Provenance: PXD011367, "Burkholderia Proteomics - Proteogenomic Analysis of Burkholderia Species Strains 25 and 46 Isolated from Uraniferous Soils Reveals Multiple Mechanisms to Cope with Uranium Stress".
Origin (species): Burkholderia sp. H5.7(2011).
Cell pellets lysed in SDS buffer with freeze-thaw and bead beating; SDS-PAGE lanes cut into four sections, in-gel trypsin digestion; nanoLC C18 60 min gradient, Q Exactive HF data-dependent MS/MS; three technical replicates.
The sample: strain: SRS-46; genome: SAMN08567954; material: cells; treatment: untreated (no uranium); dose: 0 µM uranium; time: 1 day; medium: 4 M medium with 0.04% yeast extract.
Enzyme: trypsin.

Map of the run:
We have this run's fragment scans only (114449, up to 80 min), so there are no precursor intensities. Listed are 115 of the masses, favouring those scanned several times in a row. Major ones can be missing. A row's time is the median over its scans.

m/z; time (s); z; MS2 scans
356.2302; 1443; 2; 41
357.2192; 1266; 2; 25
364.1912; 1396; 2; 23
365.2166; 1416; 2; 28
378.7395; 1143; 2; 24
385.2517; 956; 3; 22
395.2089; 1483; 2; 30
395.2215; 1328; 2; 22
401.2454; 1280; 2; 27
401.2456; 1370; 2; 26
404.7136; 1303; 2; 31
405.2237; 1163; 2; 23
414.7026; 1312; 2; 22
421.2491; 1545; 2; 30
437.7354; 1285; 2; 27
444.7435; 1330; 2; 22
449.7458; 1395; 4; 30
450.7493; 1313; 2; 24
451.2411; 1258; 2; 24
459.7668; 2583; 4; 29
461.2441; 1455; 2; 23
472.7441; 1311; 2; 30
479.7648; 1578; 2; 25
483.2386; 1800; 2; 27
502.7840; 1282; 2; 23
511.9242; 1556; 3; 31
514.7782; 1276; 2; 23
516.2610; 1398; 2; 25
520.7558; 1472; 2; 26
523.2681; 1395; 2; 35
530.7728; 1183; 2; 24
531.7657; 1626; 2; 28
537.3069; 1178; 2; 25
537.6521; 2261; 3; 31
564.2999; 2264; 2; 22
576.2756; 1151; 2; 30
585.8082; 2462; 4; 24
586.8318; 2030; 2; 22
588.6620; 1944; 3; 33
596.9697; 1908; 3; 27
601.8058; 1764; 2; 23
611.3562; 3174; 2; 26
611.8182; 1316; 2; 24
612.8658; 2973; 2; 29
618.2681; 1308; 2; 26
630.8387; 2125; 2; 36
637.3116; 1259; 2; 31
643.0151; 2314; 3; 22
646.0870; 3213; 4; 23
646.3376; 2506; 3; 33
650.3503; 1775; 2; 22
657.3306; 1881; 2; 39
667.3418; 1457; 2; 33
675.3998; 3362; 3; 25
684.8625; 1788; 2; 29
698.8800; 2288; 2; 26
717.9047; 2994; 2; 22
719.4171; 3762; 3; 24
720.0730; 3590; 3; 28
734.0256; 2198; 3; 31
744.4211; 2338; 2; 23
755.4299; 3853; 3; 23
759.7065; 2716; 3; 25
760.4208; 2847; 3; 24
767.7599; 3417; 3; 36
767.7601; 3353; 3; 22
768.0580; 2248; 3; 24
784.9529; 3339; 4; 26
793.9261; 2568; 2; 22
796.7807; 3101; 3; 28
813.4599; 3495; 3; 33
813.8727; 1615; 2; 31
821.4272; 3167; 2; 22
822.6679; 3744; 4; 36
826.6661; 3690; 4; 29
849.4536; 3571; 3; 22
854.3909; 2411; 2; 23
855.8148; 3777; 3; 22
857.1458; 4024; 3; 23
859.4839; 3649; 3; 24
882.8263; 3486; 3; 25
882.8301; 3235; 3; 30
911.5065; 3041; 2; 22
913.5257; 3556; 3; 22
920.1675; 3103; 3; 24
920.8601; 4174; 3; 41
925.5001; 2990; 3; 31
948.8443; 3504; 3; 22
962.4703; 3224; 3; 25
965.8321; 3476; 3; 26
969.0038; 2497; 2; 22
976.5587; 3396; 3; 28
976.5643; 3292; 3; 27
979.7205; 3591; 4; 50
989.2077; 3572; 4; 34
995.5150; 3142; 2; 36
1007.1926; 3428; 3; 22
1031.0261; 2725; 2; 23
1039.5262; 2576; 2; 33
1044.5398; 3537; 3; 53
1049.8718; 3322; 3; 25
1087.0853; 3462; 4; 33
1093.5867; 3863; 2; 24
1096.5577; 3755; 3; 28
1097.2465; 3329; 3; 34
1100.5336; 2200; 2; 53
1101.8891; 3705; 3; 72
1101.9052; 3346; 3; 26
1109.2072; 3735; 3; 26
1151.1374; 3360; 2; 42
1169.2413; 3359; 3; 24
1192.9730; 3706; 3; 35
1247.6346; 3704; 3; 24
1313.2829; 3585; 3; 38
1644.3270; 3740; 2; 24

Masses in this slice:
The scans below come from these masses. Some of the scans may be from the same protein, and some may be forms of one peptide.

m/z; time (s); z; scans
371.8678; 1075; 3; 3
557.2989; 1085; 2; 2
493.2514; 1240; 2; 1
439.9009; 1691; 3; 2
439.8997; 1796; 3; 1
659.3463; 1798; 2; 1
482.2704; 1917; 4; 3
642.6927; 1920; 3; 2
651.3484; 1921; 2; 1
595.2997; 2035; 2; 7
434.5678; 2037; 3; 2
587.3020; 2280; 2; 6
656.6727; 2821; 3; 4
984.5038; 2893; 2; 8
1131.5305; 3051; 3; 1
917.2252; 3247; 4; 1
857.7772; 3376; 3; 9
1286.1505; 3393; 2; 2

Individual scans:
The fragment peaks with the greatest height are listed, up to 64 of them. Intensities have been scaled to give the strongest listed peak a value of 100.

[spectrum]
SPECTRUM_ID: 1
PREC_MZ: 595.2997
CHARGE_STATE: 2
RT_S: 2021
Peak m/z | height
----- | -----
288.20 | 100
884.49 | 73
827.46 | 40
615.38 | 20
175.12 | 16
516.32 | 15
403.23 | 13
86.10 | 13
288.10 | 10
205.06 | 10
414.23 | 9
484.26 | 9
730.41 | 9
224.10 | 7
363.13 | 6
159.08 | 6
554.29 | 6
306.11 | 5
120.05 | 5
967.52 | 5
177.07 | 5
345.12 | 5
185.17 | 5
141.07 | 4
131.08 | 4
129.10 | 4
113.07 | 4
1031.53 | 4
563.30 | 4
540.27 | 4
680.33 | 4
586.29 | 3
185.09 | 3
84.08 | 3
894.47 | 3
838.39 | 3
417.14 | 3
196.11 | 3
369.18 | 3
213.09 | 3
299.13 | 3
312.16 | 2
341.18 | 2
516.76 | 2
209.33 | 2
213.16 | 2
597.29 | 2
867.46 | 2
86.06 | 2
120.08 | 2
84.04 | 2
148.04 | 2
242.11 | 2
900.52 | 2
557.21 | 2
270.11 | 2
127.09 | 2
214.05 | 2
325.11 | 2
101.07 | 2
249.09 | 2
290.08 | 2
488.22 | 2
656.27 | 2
Rank 1: GTM(ox)GPDVIDIR, 0.99
Marked peaks:
y1: 175.12
y2: 288.20
y3: 403.23
y5: 615.38
y6: 730.41
y7: 827.46
y7²⁺: 414.23
y8: 884.49
y9: 1031.53
b2: 159.08
b3: 306.11
b4: 363.13
y8-NH3: 867.46
y9-CH4SO: 967.52
b2-H2O: 141.07
b3-CH4SO: 242.11
b3-H2O: 288.10
b4-CH4SO: 299.13
b4-H2O: 345.12
b6-H2O: 557.21
b7-H2O: 656.27
b9-CH4SO: 838.39
a2: 131.08
precursor-CH4SO²⁺: 563.30
precursor-H2O²⁺: 586.29
int(M(ox)G-CO): 177.07
int(PD-CO): 185.09
int(VI-CO): 185.17
int(M(ox)G): 205.06
int(PD): 213.09
int(VI): 213.16
int(TM(ox)): 249.09
int(GPD): 270.11
int(PDV): 312.16
int(GPDV): 369.18
int(M(ox)GPD): 417.14
int(PDVID): 540.27
imm. L/I: 86.10

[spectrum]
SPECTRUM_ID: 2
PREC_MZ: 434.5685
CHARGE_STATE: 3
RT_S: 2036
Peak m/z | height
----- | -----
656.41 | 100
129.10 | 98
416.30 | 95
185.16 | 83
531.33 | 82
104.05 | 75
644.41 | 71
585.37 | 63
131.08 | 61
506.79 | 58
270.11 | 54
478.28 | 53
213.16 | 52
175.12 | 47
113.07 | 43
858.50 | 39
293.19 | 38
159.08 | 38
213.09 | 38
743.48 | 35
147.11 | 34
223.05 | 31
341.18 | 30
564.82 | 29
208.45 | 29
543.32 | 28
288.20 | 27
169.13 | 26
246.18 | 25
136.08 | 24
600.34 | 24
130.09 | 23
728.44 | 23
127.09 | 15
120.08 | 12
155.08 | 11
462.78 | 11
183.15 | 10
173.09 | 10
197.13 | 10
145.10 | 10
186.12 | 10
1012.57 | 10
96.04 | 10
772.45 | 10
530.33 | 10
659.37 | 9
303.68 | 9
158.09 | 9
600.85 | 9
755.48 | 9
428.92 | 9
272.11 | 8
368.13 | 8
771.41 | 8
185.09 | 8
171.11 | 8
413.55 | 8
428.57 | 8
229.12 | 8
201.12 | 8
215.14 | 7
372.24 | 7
Rank 1: GTMGPDVIDIRK, 0.99
Marked peaks:
y1: 147.11
y3: 416.30
y4: 531.33
y5: 644.41
y6: 743.48
y6²⁺: 372.24
y7: 858.50
y8²⁺: 478.28
y9: 1012.57
y9²⁺: 506.79
b2: 159.08
y1-H2O: 129.10
y1-NH3: 130.09
b3-H2O: 272.11
a2: 131.08
precursor-H2O³⁺: 428.57
int(GPD): 270.11
imm. M: 104.05

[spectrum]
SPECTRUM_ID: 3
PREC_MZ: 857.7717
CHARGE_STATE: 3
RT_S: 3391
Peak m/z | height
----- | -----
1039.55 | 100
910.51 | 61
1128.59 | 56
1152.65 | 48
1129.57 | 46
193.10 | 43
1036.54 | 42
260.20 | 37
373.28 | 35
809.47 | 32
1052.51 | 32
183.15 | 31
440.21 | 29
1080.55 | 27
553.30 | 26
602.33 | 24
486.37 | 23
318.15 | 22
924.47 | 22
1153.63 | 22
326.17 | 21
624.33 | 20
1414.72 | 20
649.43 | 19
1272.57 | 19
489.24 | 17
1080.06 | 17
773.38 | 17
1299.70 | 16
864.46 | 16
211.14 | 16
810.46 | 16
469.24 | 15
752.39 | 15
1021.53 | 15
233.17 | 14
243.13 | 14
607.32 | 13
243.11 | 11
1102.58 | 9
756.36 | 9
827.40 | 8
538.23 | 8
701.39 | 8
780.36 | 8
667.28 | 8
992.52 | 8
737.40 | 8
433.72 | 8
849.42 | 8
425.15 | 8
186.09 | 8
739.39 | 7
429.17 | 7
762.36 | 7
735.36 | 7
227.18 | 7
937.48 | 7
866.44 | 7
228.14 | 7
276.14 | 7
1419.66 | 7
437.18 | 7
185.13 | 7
Rank 1: GYPIDNLAQNADFLETC(cam)YLLLK, 0.99
Marked peaks:
y2: 260.20
y3: 373.28
y4: 486.37
y5: 649.43
y6: 809.47
y7: 910.51
y8: 1039.55
y9: 1152.65
y10: 1299.70
y11: 1414.72
b3: 318.15
b7: 773.38
b12: 1272.57
b13: 1419.66
y8-H2O: 1021.53
b7-NH3: 756.36
b8-NH3: 827.40
a2: 193.10
int(PI-CO): 183.15
int(LA): 185.13
int(NA): 186.09
int(PI): 211.14
int(LL): 227.18
int(NL): 228.14
int(QN): 243.11
int(LE): 243.13
int(PID): 326.17
int(TC(cam)Y): 425.15
int(QNAD): 429.17
int(C(cam)YL): 437.18
int(PIDN): 440.21
int(TC(cam)YL): 538.23
int(PIDNL): 553.30
int(PIDNLA): 624.33
Likely co-fragmented peptide: SDLPSPQEIRDILDQYVIGQER (3+), giving y4 489.24, y5 602.33, y6 701.39, y7 864.46, y8 992.52

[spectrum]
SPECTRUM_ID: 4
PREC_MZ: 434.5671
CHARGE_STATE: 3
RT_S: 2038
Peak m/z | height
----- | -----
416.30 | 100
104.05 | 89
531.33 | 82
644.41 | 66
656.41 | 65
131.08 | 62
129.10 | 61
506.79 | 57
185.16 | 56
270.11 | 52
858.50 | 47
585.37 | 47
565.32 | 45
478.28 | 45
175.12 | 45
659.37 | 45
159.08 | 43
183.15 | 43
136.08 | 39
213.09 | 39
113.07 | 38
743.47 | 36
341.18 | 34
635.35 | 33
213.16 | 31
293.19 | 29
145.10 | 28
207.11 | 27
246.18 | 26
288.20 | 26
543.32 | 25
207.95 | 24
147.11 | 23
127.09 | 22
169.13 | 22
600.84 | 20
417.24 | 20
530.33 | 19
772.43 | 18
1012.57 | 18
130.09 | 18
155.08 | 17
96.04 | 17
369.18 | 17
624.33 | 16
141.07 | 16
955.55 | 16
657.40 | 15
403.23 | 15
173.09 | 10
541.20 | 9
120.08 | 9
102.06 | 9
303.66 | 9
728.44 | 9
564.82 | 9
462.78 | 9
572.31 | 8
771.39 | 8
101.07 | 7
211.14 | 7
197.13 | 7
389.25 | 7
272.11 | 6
The same precursor as scan 2 and at about the same time. Recurring here: scan 2's y3, y4, y5, y6, y7, y8²⁺, y9 and y9²⁺.
Rank 1: GTMGPDVIDIRK, 0.99
Marked peaks:
y1: 147.11
y3: 416.30
y4: 531.33
y5: 644.41
y6: 743.47
y7: 858.50
y8: 955.55
y8²⁺: 478.28
y9: 1012.57
y9²⁺: 506.79
y10²⁺: 572.31
b2: 159.08
y1-H2O: 129.10
y1-NH3: 130.09
b2-H2O: 141.07
b3-H2O: 272.11
b6-H2O: 541.20
a2: 131.08
int(GPD): 270.11
int(GPDV): 369.18
imm. M: 104.05

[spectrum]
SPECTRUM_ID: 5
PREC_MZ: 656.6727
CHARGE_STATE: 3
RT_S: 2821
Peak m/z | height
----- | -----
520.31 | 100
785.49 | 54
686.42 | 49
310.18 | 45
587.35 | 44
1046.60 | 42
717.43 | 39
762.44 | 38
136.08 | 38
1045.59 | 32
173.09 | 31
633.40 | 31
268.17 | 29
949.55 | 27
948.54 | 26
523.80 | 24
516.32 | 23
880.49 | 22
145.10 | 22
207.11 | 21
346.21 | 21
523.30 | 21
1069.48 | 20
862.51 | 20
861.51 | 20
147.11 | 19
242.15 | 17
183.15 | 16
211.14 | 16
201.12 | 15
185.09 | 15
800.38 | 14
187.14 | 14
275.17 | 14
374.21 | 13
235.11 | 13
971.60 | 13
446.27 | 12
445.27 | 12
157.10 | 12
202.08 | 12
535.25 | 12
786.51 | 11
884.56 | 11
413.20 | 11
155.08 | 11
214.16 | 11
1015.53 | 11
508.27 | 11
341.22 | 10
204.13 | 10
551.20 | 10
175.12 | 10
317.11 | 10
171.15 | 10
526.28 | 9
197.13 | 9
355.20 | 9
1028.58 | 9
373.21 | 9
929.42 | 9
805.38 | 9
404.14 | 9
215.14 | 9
Rank 1: ATLSFSDNSPSVELPIYK, 0.99
Marked peaks:
y1: 147.11
y2: 310.18
y4: 520.31
y5: 633.40
y6: 762.44
y7: 861.51
y8: 948.54
y9: 1045.59
y9²⁺: 523.30
b2: 173.09
b4: 373.21
b2-H2O: 155.08
b3-H2O: 268.17
b4-H2O: 355.20
a2: 145.10
int(SDN): 317.11
int(PIY): 374.21
int(SDNS): 404.14
int(PSVE): 413.20
int(PSVEL): 526.28
imm. Y: 136.08
y9²⁺ isotope: 523.80
y8 isotope: 949.55
y9 isotope: 1046.60
Likely co-fragmented peptide: QIVTNGGEEASVVVAAVAAGK (3+), giving y2 204.13, b2 242.15, y3 275.17, b3 341.22, y4 346.21, y5 445.27, y6 516.32, y7 587.35, y8 686.42, y9 785.49, y10 884.56, y11 971.60

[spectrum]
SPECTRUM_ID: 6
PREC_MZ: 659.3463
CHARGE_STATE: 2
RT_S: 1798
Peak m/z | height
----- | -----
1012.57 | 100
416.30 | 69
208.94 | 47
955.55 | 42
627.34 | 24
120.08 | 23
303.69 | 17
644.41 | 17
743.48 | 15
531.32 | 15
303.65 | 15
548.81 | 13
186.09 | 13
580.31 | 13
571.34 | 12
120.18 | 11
Compared with scan 2, the neutral mass is about 15.99 Da heavier. Shared peaks include that scan's y3, y4, y5, y6 and y9.
Rank 1: GTM(ox)GPDVIDIRK, 0.99
Marked peaks:
y3: 416.30
y4: 531.32
y5: 644.41
y6: 743.48
y8: 955.55
y9: 1012.57
y10²⁺: 580.31
precursor-CH4SO²⁺: 627.34

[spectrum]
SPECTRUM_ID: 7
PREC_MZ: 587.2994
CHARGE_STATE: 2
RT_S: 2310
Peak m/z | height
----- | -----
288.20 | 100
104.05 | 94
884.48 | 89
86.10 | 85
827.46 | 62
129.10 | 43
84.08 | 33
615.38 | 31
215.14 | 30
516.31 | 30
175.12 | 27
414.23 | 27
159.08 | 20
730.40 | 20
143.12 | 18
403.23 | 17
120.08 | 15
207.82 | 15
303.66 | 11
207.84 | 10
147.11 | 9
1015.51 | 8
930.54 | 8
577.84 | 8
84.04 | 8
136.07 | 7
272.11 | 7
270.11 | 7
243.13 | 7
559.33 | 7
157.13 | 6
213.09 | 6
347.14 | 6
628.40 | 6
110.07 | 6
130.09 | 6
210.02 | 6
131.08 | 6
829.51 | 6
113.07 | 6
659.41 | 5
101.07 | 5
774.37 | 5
Relative to scan 1, the neutral mass is about 16.00 Da lighter. The peaks in common include that scan's y1, y2, y3, y5, y6, y7, y7²⁺ and y8. Shifted by that mass: that scan's b4 to 347.14, y9 to 1015.51.
Rank 1: GTMGPDVIDIR, 0.99
Marked peaks:
y1: 175.12
y2: 288.20
y3: 403.23
y4: 516.31
y5: 615.38
y6: 730.40
y7: 827.46
y7²⁺: 414.23
y8: 884.48
y9: 1015.51
b2: 159.08
b4: 347.14
b3-H2O: 272.11
a2: 131.08
int(PD): 213.09
int(GPD): 270.11
imm. L/I: 86.10
imm. M: 104.05

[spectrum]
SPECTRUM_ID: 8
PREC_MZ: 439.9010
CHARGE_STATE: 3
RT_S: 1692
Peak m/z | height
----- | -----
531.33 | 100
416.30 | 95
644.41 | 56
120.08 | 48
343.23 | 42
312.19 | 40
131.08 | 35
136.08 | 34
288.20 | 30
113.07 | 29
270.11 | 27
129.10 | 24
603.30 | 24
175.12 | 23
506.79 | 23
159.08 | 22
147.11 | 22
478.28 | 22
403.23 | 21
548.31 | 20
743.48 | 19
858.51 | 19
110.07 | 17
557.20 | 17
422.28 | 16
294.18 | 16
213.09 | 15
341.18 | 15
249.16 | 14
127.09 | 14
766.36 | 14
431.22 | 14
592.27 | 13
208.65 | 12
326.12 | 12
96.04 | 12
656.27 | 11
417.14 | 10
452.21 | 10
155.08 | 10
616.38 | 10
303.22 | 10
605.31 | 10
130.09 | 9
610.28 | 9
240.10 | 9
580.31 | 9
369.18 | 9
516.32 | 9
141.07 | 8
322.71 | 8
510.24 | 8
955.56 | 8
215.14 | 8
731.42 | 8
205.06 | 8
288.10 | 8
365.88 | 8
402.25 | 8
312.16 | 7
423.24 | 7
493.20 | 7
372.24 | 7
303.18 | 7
The same neutral mass as scan 6, at another charge, but 2 min earlier. Recurring here: scan 6's y3, y4, y5, y6, y8 and y10²⁺.
Rank 1: GTM(ox)GPDVIDIRK, 0.99
Marked peaks:
y1: 147.11
y2: 303.22
y3: 416.30
y3²⁺: 208.65
y4: 531.33
y5: 644.41
y5²⁺: 322.71
y6: 743.48
y6²⁺: 372.24
y7: 858.51
y8: 955.56
y8²⁺: 478.28
y9²⁺: 506.79
y10²⁺: 580.31
b2: 159.08
y1-H2O: 129.10
y1-NH3: 130.09
y10-CH4SO²⁺: 548.31
b2-H2O: 141.07
b3-H2O: 288.10
b6-H2O: 557.20
b7-CH4SO: 610.28
b7-H2O: 656.27
a2: 131.08
int(GP-CO): 127.09
int(GP): 155.08
int(M(ox)G): 205.06
int(PD): 213.09
int(GPD): 270.11
int(PDV): 312.16
int(GPDV): 369.18
int(M(ox)GPD): 417.14

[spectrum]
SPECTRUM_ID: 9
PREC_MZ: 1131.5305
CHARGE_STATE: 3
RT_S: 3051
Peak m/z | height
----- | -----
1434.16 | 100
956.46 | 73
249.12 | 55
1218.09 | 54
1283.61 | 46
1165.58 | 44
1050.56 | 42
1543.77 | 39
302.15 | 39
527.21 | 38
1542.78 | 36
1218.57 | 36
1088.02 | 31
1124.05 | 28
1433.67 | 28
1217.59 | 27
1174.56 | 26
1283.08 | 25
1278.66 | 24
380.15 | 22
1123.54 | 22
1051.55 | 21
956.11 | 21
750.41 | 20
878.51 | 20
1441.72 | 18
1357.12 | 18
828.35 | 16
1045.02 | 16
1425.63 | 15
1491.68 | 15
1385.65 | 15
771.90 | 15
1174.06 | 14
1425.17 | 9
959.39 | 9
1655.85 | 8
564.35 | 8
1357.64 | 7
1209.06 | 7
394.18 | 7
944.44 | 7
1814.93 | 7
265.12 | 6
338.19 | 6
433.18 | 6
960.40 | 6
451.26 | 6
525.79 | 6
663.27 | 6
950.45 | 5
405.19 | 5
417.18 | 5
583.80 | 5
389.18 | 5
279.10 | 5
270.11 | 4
Rank 1: FTYDPGFMSTASC(cam)NSAITYIDGDKGELLYR, 0.99
Marked peaks:
y2: 338.19
y3: 451.26
y4: 564.35
y6: 750.41
y7: 878.51
y9: 1050.56
y9²⁺: 525.79
y10: 1165.58
y11: 1278.66
y12: 1441.72
y13: 1542.78
y13²⁺: 771.90
y14: 1655.85
y19²⁺: 1088.02
y20²⁺: 1123.54
y21²⁺: 1174.06
y22²⁺: 1217.59
y23²⁺: 1283.08
y26²⁺: 1433.67
b2: 249.12
b4: 527.21
b7: 828.35
b8: 959.39
y22-NH3²⁺: 1209.06
y26-NH3²⁺: 1425.17
b3-H2O: 394.18
b6-H2O: 663.27
int(TY): 265.12
int(DPG): 270.11
int(YD): 279.10
int(PGF): 302.15
int(TYD): 380.15
int(DPGF): 417.18
y21²⁺ isotope: 1174.56
y22²⁺ isotope: 1218.09

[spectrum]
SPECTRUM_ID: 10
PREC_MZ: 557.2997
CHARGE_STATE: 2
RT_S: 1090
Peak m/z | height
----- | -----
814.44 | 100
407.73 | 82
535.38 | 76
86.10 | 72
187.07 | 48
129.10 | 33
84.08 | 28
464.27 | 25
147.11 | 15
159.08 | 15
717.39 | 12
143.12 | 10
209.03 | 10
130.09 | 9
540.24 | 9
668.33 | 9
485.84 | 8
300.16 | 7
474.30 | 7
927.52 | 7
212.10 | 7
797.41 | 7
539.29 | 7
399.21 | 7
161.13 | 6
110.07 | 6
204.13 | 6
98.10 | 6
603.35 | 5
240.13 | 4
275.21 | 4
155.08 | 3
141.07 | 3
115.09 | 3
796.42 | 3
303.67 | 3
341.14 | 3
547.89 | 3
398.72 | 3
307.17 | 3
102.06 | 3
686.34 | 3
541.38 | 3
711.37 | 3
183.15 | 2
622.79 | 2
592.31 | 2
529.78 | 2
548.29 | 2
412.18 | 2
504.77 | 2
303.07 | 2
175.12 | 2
Rank 1: GELPNEAQKK, 0.99
Marked peaks:
y1: 147.11
y2: 275.21
y4: 474.30
y5: 603.35
y6: 717.39
y7: 814.44
y7²⁺: 407.73
y8: 927.52
y8²⁺: 464.27
b2: 187.07
b3: 300.16
y1-H2O: 129.10
y1-NH3: 130.09
y7-NH3: 797.41
y7-H2O²⁺: 398.72
y7-NH3²⁺: 399.21
a2: 159.08
precursor-H2O²⁺: 548.29
int(PN): 212.10
int(PNE): 341.14
int(PNEA): 412.18
int(PNEAQ): 540.24
int(PNEAQK): 668.33
imm. K-NH3: 84.08
imm. L/I: 86.10
imm. E: 102.06

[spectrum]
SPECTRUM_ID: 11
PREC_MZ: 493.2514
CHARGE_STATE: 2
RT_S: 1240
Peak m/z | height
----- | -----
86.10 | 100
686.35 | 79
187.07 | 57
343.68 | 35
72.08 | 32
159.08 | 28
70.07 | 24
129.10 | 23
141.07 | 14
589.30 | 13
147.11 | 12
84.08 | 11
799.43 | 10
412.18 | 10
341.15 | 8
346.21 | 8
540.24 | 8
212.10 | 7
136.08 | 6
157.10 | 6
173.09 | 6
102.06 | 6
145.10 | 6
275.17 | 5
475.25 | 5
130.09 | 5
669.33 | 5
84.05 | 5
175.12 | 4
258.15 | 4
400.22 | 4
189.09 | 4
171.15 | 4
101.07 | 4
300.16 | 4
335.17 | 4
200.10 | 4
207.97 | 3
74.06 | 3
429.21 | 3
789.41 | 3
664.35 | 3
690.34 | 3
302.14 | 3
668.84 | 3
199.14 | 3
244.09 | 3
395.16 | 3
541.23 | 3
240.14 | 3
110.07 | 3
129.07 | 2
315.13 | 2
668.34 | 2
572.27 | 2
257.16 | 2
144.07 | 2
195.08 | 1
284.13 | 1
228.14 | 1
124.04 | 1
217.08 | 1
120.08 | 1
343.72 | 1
Compared with scan 10, this peptide measures about 128.10 Da lighter. Recurring here: that scan's b2, b3 and y1. Shifted by that mass, divided by the ion's charge: that scan's y4 to 346.21 (y3 here), y5 to 475.25 (y4 here), y6 to 589.30 (y5 here), y7 to 686.35 (y6 here), y7²⁺ to 343.68 (y6²⁺ here).
Rank 1: GELPNEAQK, 0.99
Marked peaks:
y1: 147.11
y2: 275.17
y3: 346.21
y4: 475.25
y5: 589.30
y6: 686.35
y6²⁺: 343.68
y7: 799.43
y7²⁺: 400.22
b2: 187.07
b3: 300.16
y1-H2O: 129.10
y1-NH3: 130.09
y2-H2O: 257.16
y2-NH3: 258.15
y5-NH3: 572.27
y6-H2O: 668.34
y6-NH3²⁺: 335.17
a2: 159.08
int(AQ): 200.10
int(PN): 212.10
int(NE): 244.09
int(NEA): 315.13
int(PNE): 341.15
int(PNEA): 412.18
int(PNEAQ): 540.24
imm. P: 70.07
imm. E-H2O: 84.05
imm. K-NH3: 84.08
imm. L/I: 86.10
imm. Q: 101.07
imm. E: 102.06

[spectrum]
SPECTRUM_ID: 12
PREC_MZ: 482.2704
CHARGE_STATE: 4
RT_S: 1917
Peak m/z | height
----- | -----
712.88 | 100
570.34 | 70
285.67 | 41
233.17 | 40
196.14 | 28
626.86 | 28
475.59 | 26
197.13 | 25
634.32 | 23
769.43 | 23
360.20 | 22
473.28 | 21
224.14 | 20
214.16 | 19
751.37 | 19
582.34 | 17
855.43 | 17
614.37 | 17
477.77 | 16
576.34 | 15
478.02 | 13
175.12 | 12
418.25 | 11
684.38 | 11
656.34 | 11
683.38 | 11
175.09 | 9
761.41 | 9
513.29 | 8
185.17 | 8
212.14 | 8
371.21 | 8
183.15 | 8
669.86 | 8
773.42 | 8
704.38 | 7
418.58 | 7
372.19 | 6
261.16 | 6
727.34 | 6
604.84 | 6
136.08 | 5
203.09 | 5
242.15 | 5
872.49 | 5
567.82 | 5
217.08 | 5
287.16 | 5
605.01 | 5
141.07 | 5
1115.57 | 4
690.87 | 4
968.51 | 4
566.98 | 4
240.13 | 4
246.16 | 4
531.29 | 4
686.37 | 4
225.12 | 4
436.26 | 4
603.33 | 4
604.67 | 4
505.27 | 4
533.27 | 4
Rank 1: QLFIGDTPREAKPLNAR, 0.99
Marked peaks:
y1: 175.12
y2: 246.16
y3: 360.20
y4: 473.28
y5: 570.34
y5²⁺: 285.67
y10²⁺: 576.34
y11²⁺: 626.86
y11³⁺: 418.25
y12²⁺: 684.38
y13²⁺: 712.88
y13³⁺: 475.59
y14²⁺: 769.43
y14³⁺: 513.29
b2: 242.15
y10-NH3²⁺: 567.82
y13-NH3²⁺: 704.38
b2-H2O: 224.14
b2-NH3: 225.12
b3-H2O: 371.21
b3-NH3: 372.19
b6-H2O: 656.34
b8-NH3: 855.43
b12-H2O²⁺: 669.86
a2: 214.16
precursor-H2O⁴⁺: 477.77
precursor-NH3⁴⁺: 478.02
int(DT): 217.08
int(LF-CO): 233.17
int(LF): 261.16
int(PREAK): 582.34

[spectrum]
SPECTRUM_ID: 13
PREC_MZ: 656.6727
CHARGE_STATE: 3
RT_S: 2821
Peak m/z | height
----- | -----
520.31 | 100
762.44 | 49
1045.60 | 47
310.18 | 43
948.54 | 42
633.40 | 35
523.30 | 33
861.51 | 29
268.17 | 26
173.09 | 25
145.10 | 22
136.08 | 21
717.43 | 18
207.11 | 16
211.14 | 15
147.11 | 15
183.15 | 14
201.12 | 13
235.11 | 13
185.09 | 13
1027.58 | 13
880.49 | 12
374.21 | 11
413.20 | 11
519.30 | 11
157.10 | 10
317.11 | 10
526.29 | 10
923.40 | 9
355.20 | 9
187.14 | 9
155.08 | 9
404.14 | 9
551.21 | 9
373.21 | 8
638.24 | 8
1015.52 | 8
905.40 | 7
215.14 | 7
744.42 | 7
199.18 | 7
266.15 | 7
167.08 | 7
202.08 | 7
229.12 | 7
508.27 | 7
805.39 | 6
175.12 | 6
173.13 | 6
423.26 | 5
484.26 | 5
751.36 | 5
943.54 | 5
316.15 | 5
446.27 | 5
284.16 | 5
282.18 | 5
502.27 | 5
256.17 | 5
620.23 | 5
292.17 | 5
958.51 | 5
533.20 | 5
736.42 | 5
The same precursor as scan 5 and at about the same time. Shared peaks include that scan's y2, y4, y5, y6, y7, y8, y9 and y9²⁺.
Rank 1: ATLSFSDNSPSVELPIYK, 0.99
Marked peaks:
y1: 147.11
y2: 310.18
y3: 423.26
y4: 520.31
y5: 633.40
y6: 762.44
y7: 861.51
y8: 948.54
y9: 1045.60
y9²⁺: 523.30
b2: 173.09
b4: 373.21
y2-H2O: 292.17
y9-H2O: 1027.58
b2-H2O: 155.08
b3-H2O: 268.17
b4-H2O: 355.20
b5-H2O: 502.27
b9-H2O: 905.40
a2: 145.10
int(SP-CO): 157.10
int(SP-H2O): 167.08
int(LS-CO): 173.13
int(LP-CO): 183.15
int(SP): 185.09
int(TL-CO): 187.14
int(LS): 201.12
int(NS): 202.08
int(SF-CO): 207.11
int(LP): 211.14
int(TL): 215.14
int(VE): 229.12
int(SF): 235.11
int(PSV-H2O): 266.15
int(PSV): 284.16
int(SVE): 316.15
int(SDN): 317.11
int(PIY): 374.21
int(SDNS): 404.14
int(PSVE): 413.20
int(PSVEL): 526.29
imm. Y: 136.08

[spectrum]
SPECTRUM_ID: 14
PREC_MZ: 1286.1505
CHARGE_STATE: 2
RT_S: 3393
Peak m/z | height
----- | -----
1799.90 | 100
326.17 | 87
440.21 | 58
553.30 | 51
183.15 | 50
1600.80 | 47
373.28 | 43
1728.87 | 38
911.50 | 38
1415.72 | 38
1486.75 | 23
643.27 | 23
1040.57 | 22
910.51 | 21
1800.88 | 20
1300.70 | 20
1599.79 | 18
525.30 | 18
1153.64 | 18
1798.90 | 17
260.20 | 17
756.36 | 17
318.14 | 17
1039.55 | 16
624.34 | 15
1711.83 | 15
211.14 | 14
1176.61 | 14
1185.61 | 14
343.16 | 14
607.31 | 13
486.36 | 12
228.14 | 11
The same neutral mass as scan 3, at another charge and at about the same time. Shared peaks include that scan's b3, y2, y3, y4, y7 and y8.
Rank 1: GYPIDNLAQNADFLETC(cam)YLLLK, 0.90
Marked peaks:
y2: 260.20
y3: 373.28
y4: 486.36
y7: 910.51
y8: 1039.55
y13: 1599.79
y15: 1798.90
b3: 318.14
b6-NH3: 643.27
b7-NH3: 756.36
int(PID): 326.17
int(IDN): 343.16
int(PIDN): 440.21
int(PIDNL): 553.30
int(PIDNLA): 624.34

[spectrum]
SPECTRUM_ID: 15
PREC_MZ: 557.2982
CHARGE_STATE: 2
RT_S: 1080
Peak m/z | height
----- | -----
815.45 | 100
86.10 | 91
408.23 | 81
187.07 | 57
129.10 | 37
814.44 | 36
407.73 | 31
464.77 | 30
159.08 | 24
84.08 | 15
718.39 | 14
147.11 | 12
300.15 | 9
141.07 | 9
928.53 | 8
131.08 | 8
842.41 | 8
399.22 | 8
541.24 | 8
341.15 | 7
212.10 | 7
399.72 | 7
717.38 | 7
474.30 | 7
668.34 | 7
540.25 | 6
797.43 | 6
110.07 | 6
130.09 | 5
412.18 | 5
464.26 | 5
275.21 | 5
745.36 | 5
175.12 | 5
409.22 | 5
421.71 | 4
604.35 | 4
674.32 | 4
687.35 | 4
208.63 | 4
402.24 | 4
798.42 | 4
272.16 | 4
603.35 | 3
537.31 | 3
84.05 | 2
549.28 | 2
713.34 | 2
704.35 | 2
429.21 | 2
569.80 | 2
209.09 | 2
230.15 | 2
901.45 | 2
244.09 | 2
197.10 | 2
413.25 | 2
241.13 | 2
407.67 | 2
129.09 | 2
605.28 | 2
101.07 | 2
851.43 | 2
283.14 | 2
The same precursor as scan 10 and at about the same time. The peaks in common include scan 10's y1, y2, y4, y5, y6, y7, y7²⁺ and y8²⁺.
Rank 1: GELPNEAQKK, 0.99
Marked peaks:
y1: 147.11
y2: 275.21
y4: 474.30
y5: 603.35
y6: 717.38
y7: 814.44
y7²⁺: 407.73
y8²⁺: 464.26
b2: 187.07
b3: 300.15
y1-H2O: 129.10
y1-NH3: 130.09
y7-NH3: 797.43
a2: 159.08
a3: 272.16
int(PNE): 341.15
int(PNEA): 412.18
int(PNEAQK): 668.34
imm. E-H2O: 84.05
imm. K-NH3: 84.08
imm. L/I: 86.10
imm. Q: 101.07

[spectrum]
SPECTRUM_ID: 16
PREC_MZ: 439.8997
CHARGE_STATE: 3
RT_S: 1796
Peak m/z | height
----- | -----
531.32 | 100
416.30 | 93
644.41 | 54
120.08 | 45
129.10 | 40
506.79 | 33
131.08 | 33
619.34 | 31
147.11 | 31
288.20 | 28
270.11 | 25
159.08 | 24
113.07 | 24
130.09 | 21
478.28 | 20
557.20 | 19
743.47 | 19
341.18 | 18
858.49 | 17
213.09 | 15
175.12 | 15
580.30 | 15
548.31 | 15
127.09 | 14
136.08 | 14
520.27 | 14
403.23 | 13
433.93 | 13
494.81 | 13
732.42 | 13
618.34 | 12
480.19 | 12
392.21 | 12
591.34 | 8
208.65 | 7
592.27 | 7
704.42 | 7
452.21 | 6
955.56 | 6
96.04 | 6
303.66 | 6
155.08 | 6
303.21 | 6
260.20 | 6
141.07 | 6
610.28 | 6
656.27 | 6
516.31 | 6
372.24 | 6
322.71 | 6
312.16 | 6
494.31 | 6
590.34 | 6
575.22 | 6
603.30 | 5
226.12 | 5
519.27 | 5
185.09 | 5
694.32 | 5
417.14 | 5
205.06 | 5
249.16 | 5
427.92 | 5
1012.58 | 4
Same neutral mass as scan 6, at another charge and at about the same time. Shared peaks include scan 6's y3, y4, y5, y6, y8, y9 and y10²⁺.
Rank 1: GTM(ox)GPDVIDIRK, 0.99
Marked peaks:
y1: 147.11
y2: 303.21
y3: 416.30
y3²⁺: 208.65
y4: 531.32
y5: 644.41
y5²⁺: 322.71
y6: 743.47
y6²⁺: 372.24
y7: 858.49
y8: 955.56
y8²⁺: 478.28
y9: 1012.58
y9²⁺: 506.79
y10²⁺: 580.30
b2: 159.08
b6: 575.22
y1-H2O: 129.10
y1-NH3: 130.09
y10-CH4SO²⁺: 548.31
b2-H2O: 141.07
b6-H2O: 557.20
b7-CH4SO: 610.28
b7-H2O: 656.27
a2: 131.08
int(GP-CO): 127.09
int(GP): 155.08
int(PD-CO): 185.09
int(M(ox)G): 205.06
int(PD): 213.09
int(GPD): 270.11
int(PDV): 312.16
int(M(ox)GPD): 417.14

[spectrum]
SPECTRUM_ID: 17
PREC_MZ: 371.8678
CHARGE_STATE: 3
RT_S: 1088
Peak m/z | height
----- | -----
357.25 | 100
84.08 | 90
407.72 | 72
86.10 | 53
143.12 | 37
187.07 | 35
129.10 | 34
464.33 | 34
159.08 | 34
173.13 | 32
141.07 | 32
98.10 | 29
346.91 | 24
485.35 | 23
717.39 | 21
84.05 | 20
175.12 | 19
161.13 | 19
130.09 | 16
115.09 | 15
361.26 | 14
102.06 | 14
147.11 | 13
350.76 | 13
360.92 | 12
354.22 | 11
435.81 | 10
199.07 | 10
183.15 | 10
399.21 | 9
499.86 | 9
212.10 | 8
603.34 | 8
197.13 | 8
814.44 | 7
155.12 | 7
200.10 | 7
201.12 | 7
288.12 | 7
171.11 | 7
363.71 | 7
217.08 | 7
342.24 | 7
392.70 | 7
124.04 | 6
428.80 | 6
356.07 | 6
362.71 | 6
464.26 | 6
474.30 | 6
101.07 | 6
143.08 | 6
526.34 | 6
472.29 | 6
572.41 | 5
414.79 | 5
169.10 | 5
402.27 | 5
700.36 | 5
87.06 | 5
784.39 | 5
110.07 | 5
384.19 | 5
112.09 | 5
The same neutral mass as scan 15, at another charge and at about the same time. The peaks in common include that scan's b2, y1, y4, y5, y6, y7, y7²⁺ and y8²⁺.
Rank 1: GELPNEAQKK, 0.99
Marked peaks:
y1: 147.11
y4: 474.30
y5: 603.34
y6: 717.39
y7: 814.44
y7²⁺: 407.72
y8²⁺: 464.26
b2: 187.07
y1-H2O: 129.10
y1-NH3: 130.09
y6-NH3: 700.36
y7-NH3²⁺: 399.21
a2: 159.08
imm. E-H2O: 84.05
imm. K-NH3: 84.08
imm. L/I: 86.10
imm. N: 87.06
imm. Q: 101.07
imm. E: 102.06

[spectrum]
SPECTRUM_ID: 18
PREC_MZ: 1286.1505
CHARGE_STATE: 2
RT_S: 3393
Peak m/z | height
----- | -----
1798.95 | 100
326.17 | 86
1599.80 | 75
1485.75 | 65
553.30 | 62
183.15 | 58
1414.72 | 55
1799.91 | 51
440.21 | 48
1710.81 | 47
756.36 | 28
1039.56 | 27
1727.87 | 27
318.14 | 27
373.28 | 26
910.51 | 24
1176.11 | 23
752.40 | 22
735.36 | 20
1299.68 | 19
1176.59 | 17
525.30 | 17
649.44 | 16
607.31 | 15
The same precursor as scan 14 and at about the same time. Recurring here: that scan's b3, y3, y7, y8 and y13.
Rank 1: GYPIDNLAQNADFLETC(cam)YLLLK, 0.99
Marked peaks:
y3: 373.28
y5: 649.44
y7: 910.51
y8: 1039.56
y10: 1299.68
y11: 1414.72
y12: 1485.75
y13: 1599.80
y14: 1727.87
y20²⁺: 1176.11
b3: 318.14
y14-NH3: 1710.81
b7-NH3: 756.36
int(PID): 326.17
int(PIDN): 440.21
int(PIDNL): 553.30

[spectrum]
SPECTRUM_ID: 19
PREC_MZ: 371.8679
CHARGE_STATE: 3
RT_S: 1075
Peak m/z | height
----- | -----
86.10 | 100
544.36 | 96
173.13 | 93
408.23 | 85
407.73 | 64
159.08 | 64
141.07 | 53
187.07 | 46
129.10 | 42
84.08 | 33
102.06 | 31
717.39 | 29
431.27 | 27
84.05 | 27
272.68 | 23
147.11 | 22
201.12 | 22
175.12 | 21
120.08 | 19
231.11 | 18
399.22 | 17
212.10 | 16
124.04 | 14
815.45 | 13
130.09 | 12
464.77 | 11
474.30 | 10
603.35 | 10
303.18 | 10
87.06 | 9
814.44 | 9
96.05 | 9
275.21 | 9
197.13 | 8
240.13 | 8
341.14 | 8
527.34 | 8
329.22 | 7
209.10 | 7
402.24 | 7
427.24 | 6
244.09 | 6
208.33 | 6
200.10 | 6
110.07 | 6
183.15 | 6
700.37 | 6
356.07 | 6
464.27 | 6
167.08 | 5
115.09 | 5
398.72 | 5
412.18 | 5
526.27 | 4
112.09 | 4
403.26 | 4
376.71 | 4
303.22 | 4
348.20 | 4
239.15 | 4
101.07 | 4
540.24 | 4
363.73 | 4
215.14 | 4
Same neutral mass as scan 15, at another charge and at about the same time. Recurring here: scan 15's y1, y2, y4, y5, y6, y7, y7²⁺ and y8²⁺.
Rank 1: GELPNEAQKK, 0.99
Marked peaks:
y1: 147.11
y2: 275.21
y4: 474.30
y5: 603.35
y6: 717.39
y7: 814.44
y7²⁺: 407.73
y8²⁺: 464.27
b2: 187.07
y1-H2O: 129.10
y1-NH3: 130.09
y6-NH3: 700.37
y7-H2O²⁺: 398.72
y7-NH3²⁺: 399.22
a2: 159.08
int(PNE): 341.14
int(PNEA): 412.18
int(PNEAQ): 540.24
imm. E-H2O: 84.05
imm. K-NH3: 84.08
imm. L/I: 86.10
imm. N: 87.06
imm. Q: 101.07
imm. E: 102.06

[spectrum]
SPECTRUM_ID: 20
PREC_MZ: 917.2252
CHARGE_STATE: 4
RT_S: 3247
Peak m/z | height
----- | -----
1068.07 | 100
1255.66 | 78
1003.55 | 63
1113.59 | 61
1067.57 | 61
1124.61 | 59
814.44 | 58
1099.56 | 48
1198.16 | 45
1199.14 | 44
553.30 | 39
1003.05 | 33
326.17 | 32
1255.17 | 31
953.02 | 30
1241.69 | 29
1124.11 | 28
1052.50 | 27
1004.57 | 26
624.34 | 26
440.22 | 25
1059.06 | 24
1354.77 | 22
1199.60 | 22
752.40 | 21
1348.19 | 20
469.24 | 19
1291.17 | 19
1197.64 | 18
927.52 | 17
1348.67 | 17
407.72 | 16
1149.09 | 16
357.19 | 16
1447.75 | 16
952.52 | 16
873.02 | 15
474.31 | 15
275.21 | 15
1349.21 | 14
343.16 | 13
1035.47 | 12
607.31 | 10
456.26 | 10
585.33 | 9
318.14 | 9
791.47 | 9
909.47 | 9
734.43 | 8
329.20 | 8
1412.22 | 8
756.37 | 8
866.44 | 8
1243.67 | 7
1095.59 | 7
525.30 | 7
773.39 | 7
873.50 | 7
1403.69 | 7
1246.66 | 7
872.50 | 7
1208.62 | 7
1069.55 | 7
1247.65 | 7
Relative to scan 3, the neutral mass is about 1094.58 Da heavier. Shared peaks include scan 3's b3 and b7. Moved by the same mass: that scan's y2 to 1354.77 (y12 here).
Rank 1: GYPIDNLAQNADFLETC(cam)YLLLKGELPNEAQKK, 0.99
Marked peaks:
y2: 275.21
y4: 474.31
y7: 814.44
y7²⁺: 407.72
y8: 927.52
y10: 1113.59
y11: 1241.69
y12: 1354.77
y13²⁺: 734.43
y15²⁺: 872.50
y16²⁺: 952.52
y17²⁺: 1003.05
y18²⁺: 1067.57
y19²⁺: 1124.11
y20²⁺: 1197.64
y21²⁺: 1255.17
b3: 318.14
b7: 773.39
y5-H2O: 585.33
y10-H2O: 1095.59
y18-NH3²⁺: 1059.06
y21-NH3²⁺: 1246.66
b7-NH3: 756.37
int(PID): 326.17
int(IDN): 343.16
int(PIDN): 440.22
int(PIDNL): 553.30
int(PIDNLA): 624.34
y16²⁺ isotope: 953.02
y17²⁺ isotope: 1003.55
y18²⁺ isotope: 1068.07
y19²⁺ isotope: 1124.61
y21²⁺ isotope: 1255.66

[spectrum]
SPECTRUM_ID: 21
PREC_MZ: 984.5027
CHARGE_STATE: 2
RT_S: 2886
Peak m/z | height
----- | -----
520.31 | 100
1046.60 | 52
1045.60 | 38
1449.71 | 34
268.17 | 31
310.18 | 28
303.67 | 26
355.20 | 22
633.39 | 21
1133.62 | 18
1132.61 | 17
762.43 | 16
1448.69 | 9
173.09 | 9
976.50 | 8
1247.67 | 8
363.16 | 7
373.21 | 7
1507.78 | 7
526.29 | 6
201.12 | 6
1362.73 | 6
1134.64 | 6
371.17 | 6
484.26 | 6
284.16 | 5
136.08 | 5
The same neutral mass as scan 5, in a different charge state. Recurring here: that scan's b2, b4, y2, y4, y5, y6 and y9.
Rank 1: ATLSFSDNSPSVELPIYK, 0.90
Marked peaks:
y2: 310.18
y4: 520.31
y5: 633.39
y6: 762.43
y9: 1045.60
y10: 1132.61
b2: 173.09
b4: 373.21
b14: 1448.69
b3-H2O: 268.17
b4-H2O: 355.20
int(LS): 201.12
int(PSV): 284.16
int(PSVEL): 526.29
imm. Y: 136.08
y10 isotope: 1133.62

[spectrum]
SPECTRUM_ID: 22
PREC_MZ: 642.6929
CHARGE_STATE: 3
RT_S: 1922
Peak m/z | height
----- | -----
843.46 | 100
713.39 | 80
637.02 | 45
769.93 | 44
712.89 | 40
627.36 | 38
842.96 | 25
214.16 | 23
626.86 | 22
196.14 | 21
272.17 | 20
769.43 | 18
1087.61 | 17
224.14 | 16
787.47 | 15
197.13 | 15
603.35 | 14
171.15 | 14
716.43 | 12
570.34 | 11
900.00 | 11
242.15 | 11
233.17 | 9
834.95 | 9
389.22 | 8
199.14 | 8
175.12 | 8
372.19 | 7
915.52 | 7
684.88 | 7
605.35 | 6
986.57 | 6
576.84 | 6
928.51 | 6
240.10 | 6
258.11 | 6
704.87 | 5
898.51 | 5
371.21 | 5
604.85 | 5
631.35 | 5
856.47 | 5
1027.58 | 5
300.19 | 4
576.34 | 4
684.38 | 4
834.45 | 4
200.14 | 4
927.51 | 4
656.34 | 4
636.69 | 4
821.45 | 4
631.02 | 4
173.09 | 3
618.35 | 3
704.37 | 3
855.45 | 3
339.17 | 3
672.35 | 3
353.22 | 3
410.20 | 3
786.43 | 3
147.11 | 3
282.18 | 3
The same neutral mass as scan 12, in a different charge state and at about the same time. Shared peaks include that scan's b2, y1, y5, y10²⁺, y11²⁺, y12²⁺, y13²⁺ and y14²⁺.
Rank 1: QLFIGDTPREAKPLNAR, 0.99
Marked peaks:
y1: 175.12
y5: 570.34
y8: 898.51
y10²⁺: 576.34
y11²⁺: 626.86
y12²⁺: 684.38
y13²⁺: 712.89
y14²⁺: 769.43
y15²⁺: 842.96
b2: 242.15
b3: 389.22
y11-NH3²⁺: 618.35
y13-NH3²⁺: 704.37
y15-NH3²⁺: 834.45
b2-H2O: 224.14
b3-H2O: 371.21
b3-NH3: 372.19
b6-H2O: 656.34
a2: 214.16
precursor-H2O³⁺: 636.69
precursor-NH3³⁺: 637.02
y10²⁺ isotope: 576.84
y12²⁺ isotope: 684.88
y13-NH3²⁺ isotope: 704.87
Likely co-fragmented peptide: VVTAQALGGTGALK (2+), giving y1 147.11, b2 199.14, b3 300.19, y7 603.35, y8 716.43, y9 787.47, y10 915.52, y11 986.57, y12 1087.61

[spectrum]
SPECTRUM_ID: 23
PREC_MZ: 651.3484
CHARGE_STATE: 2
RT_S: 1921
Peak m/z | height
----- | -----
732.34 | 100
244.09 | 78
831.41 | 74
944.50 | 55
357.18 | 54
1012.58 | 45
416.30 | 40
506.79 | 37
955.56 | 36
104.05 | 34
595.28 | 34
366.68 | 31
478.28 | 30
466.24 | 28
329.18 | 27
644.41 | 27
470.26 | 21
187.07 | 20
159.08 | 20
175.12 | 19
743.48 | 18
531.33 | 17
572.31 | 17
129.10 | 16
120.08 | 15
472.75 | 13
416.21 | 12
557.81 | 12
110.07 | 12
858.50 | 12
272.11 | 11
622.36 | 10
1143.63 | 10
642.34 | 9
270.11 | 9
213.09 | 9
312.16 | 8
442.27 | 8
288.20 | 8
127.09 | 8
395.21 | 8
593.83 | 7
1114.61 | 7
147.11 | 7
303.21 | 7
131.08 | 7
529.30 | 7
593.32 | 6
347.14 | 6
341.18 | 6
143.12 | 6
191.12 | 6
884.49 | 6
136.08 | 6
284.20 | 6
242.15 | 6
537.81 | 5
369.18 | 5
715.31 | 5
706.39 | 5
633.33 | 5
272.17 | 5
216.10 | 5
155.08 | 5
Same neutral mass as scan 2, in a different charge state, but 2 min earlier. The peaks in common include that scan's y3, y4, y5, y6, y7, y8²⁺, y9 and y9²⁺.
Rank 1: GTMGPDVIDIRK, 0.99
Marked peaks:
y1: 147.11
y2: 303.21
y3: 416.30
y4: 531.33
y5: 644.41
y6: 743.48
y7: 858.50
y8: 955.56
y8²⁺: 478.28
y9: 1012.58
y9²⁺: 506.79
y10: 1143.63
y10²⁺: 572.31
b2: 159.08
b4: 347.14
y1-H2O: 129.10
b3-H2O: 272.11
a2: 131.08
precursor-H2O²⁺: 642.34
int(GPD): 270.11
int(PDV): 312.16
int(GPDV): 369.18
imm. M: 104.05
Likely co-fragmented peptide: DAGLLVHEAGYR (2+), giving y1 175.12, b2 187.07, b3 244.09, b4 357.18, y3 395.21, y4 466.24, b5 470.26, y5 595.28, b7 706.39, y6 732.34, y7 831.41, y8 944.50, y10 1114.61

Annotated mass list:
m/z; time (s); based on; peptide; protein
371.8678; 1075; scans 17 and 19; GELPNEAQKK; gltA
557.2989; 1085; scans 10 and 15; GELPNEAQKK; gltA
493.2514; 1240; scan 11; GELPNEAQK; gltA
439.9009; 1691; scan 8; GTM(ox)GPDVIDIRK; gltA
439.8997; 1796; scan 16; GTM(ox)GPDVIDIRK; gltA
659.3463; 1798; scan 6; GTM(ox)GPDVIDIRK; gltA
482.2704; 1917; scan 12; QLFIGDTPREAKPLNAR; a variant or close relative of gltA
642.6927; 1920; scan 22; QLFIGDTPREAKPLNAR; a variant or close relative of gltA
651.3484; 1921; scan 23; GTMGPDVIDIRK; gltA
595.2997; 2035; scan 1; GTM(ox)GPDVIDIR; gltA
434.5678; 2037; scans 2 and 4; GTMGPDVIDIRK; gltA
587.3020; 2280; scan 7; GTMGPDVIDIR; gltA
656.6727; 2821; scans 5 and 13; ATLSFSDNSPSVELPIYK; gltA
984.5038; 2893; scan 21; ATLSFSDNSPSVELPIYK; gltA
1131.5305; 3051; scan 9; FTYDPGFMSTASC(cam)NSAITYIDGDKGELLYR; gltA
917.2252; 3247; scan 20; GYPIDNLAQNADFLETC(cam)YLLLKGELPNEAQKK; gltA
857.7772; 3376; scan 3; GYPIDNLAQNADFLETC(cam)YLLLK; gltA
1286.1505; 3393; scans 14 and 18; GYPIDNLAQNADFLETC(cam)YLLLK; gltA

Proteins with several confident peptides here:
- Scans 1, 2, 3, 4, 5, 6, 7, 8, 9, 10, 11, 12, 13, 14, 15, 16, 17, 18, 19, 20, 21, 22 and 23: 9 peptides of Citrate synthase (gltA, A0A118UJ38, Burkholderia ubonensis) or of its close relatives.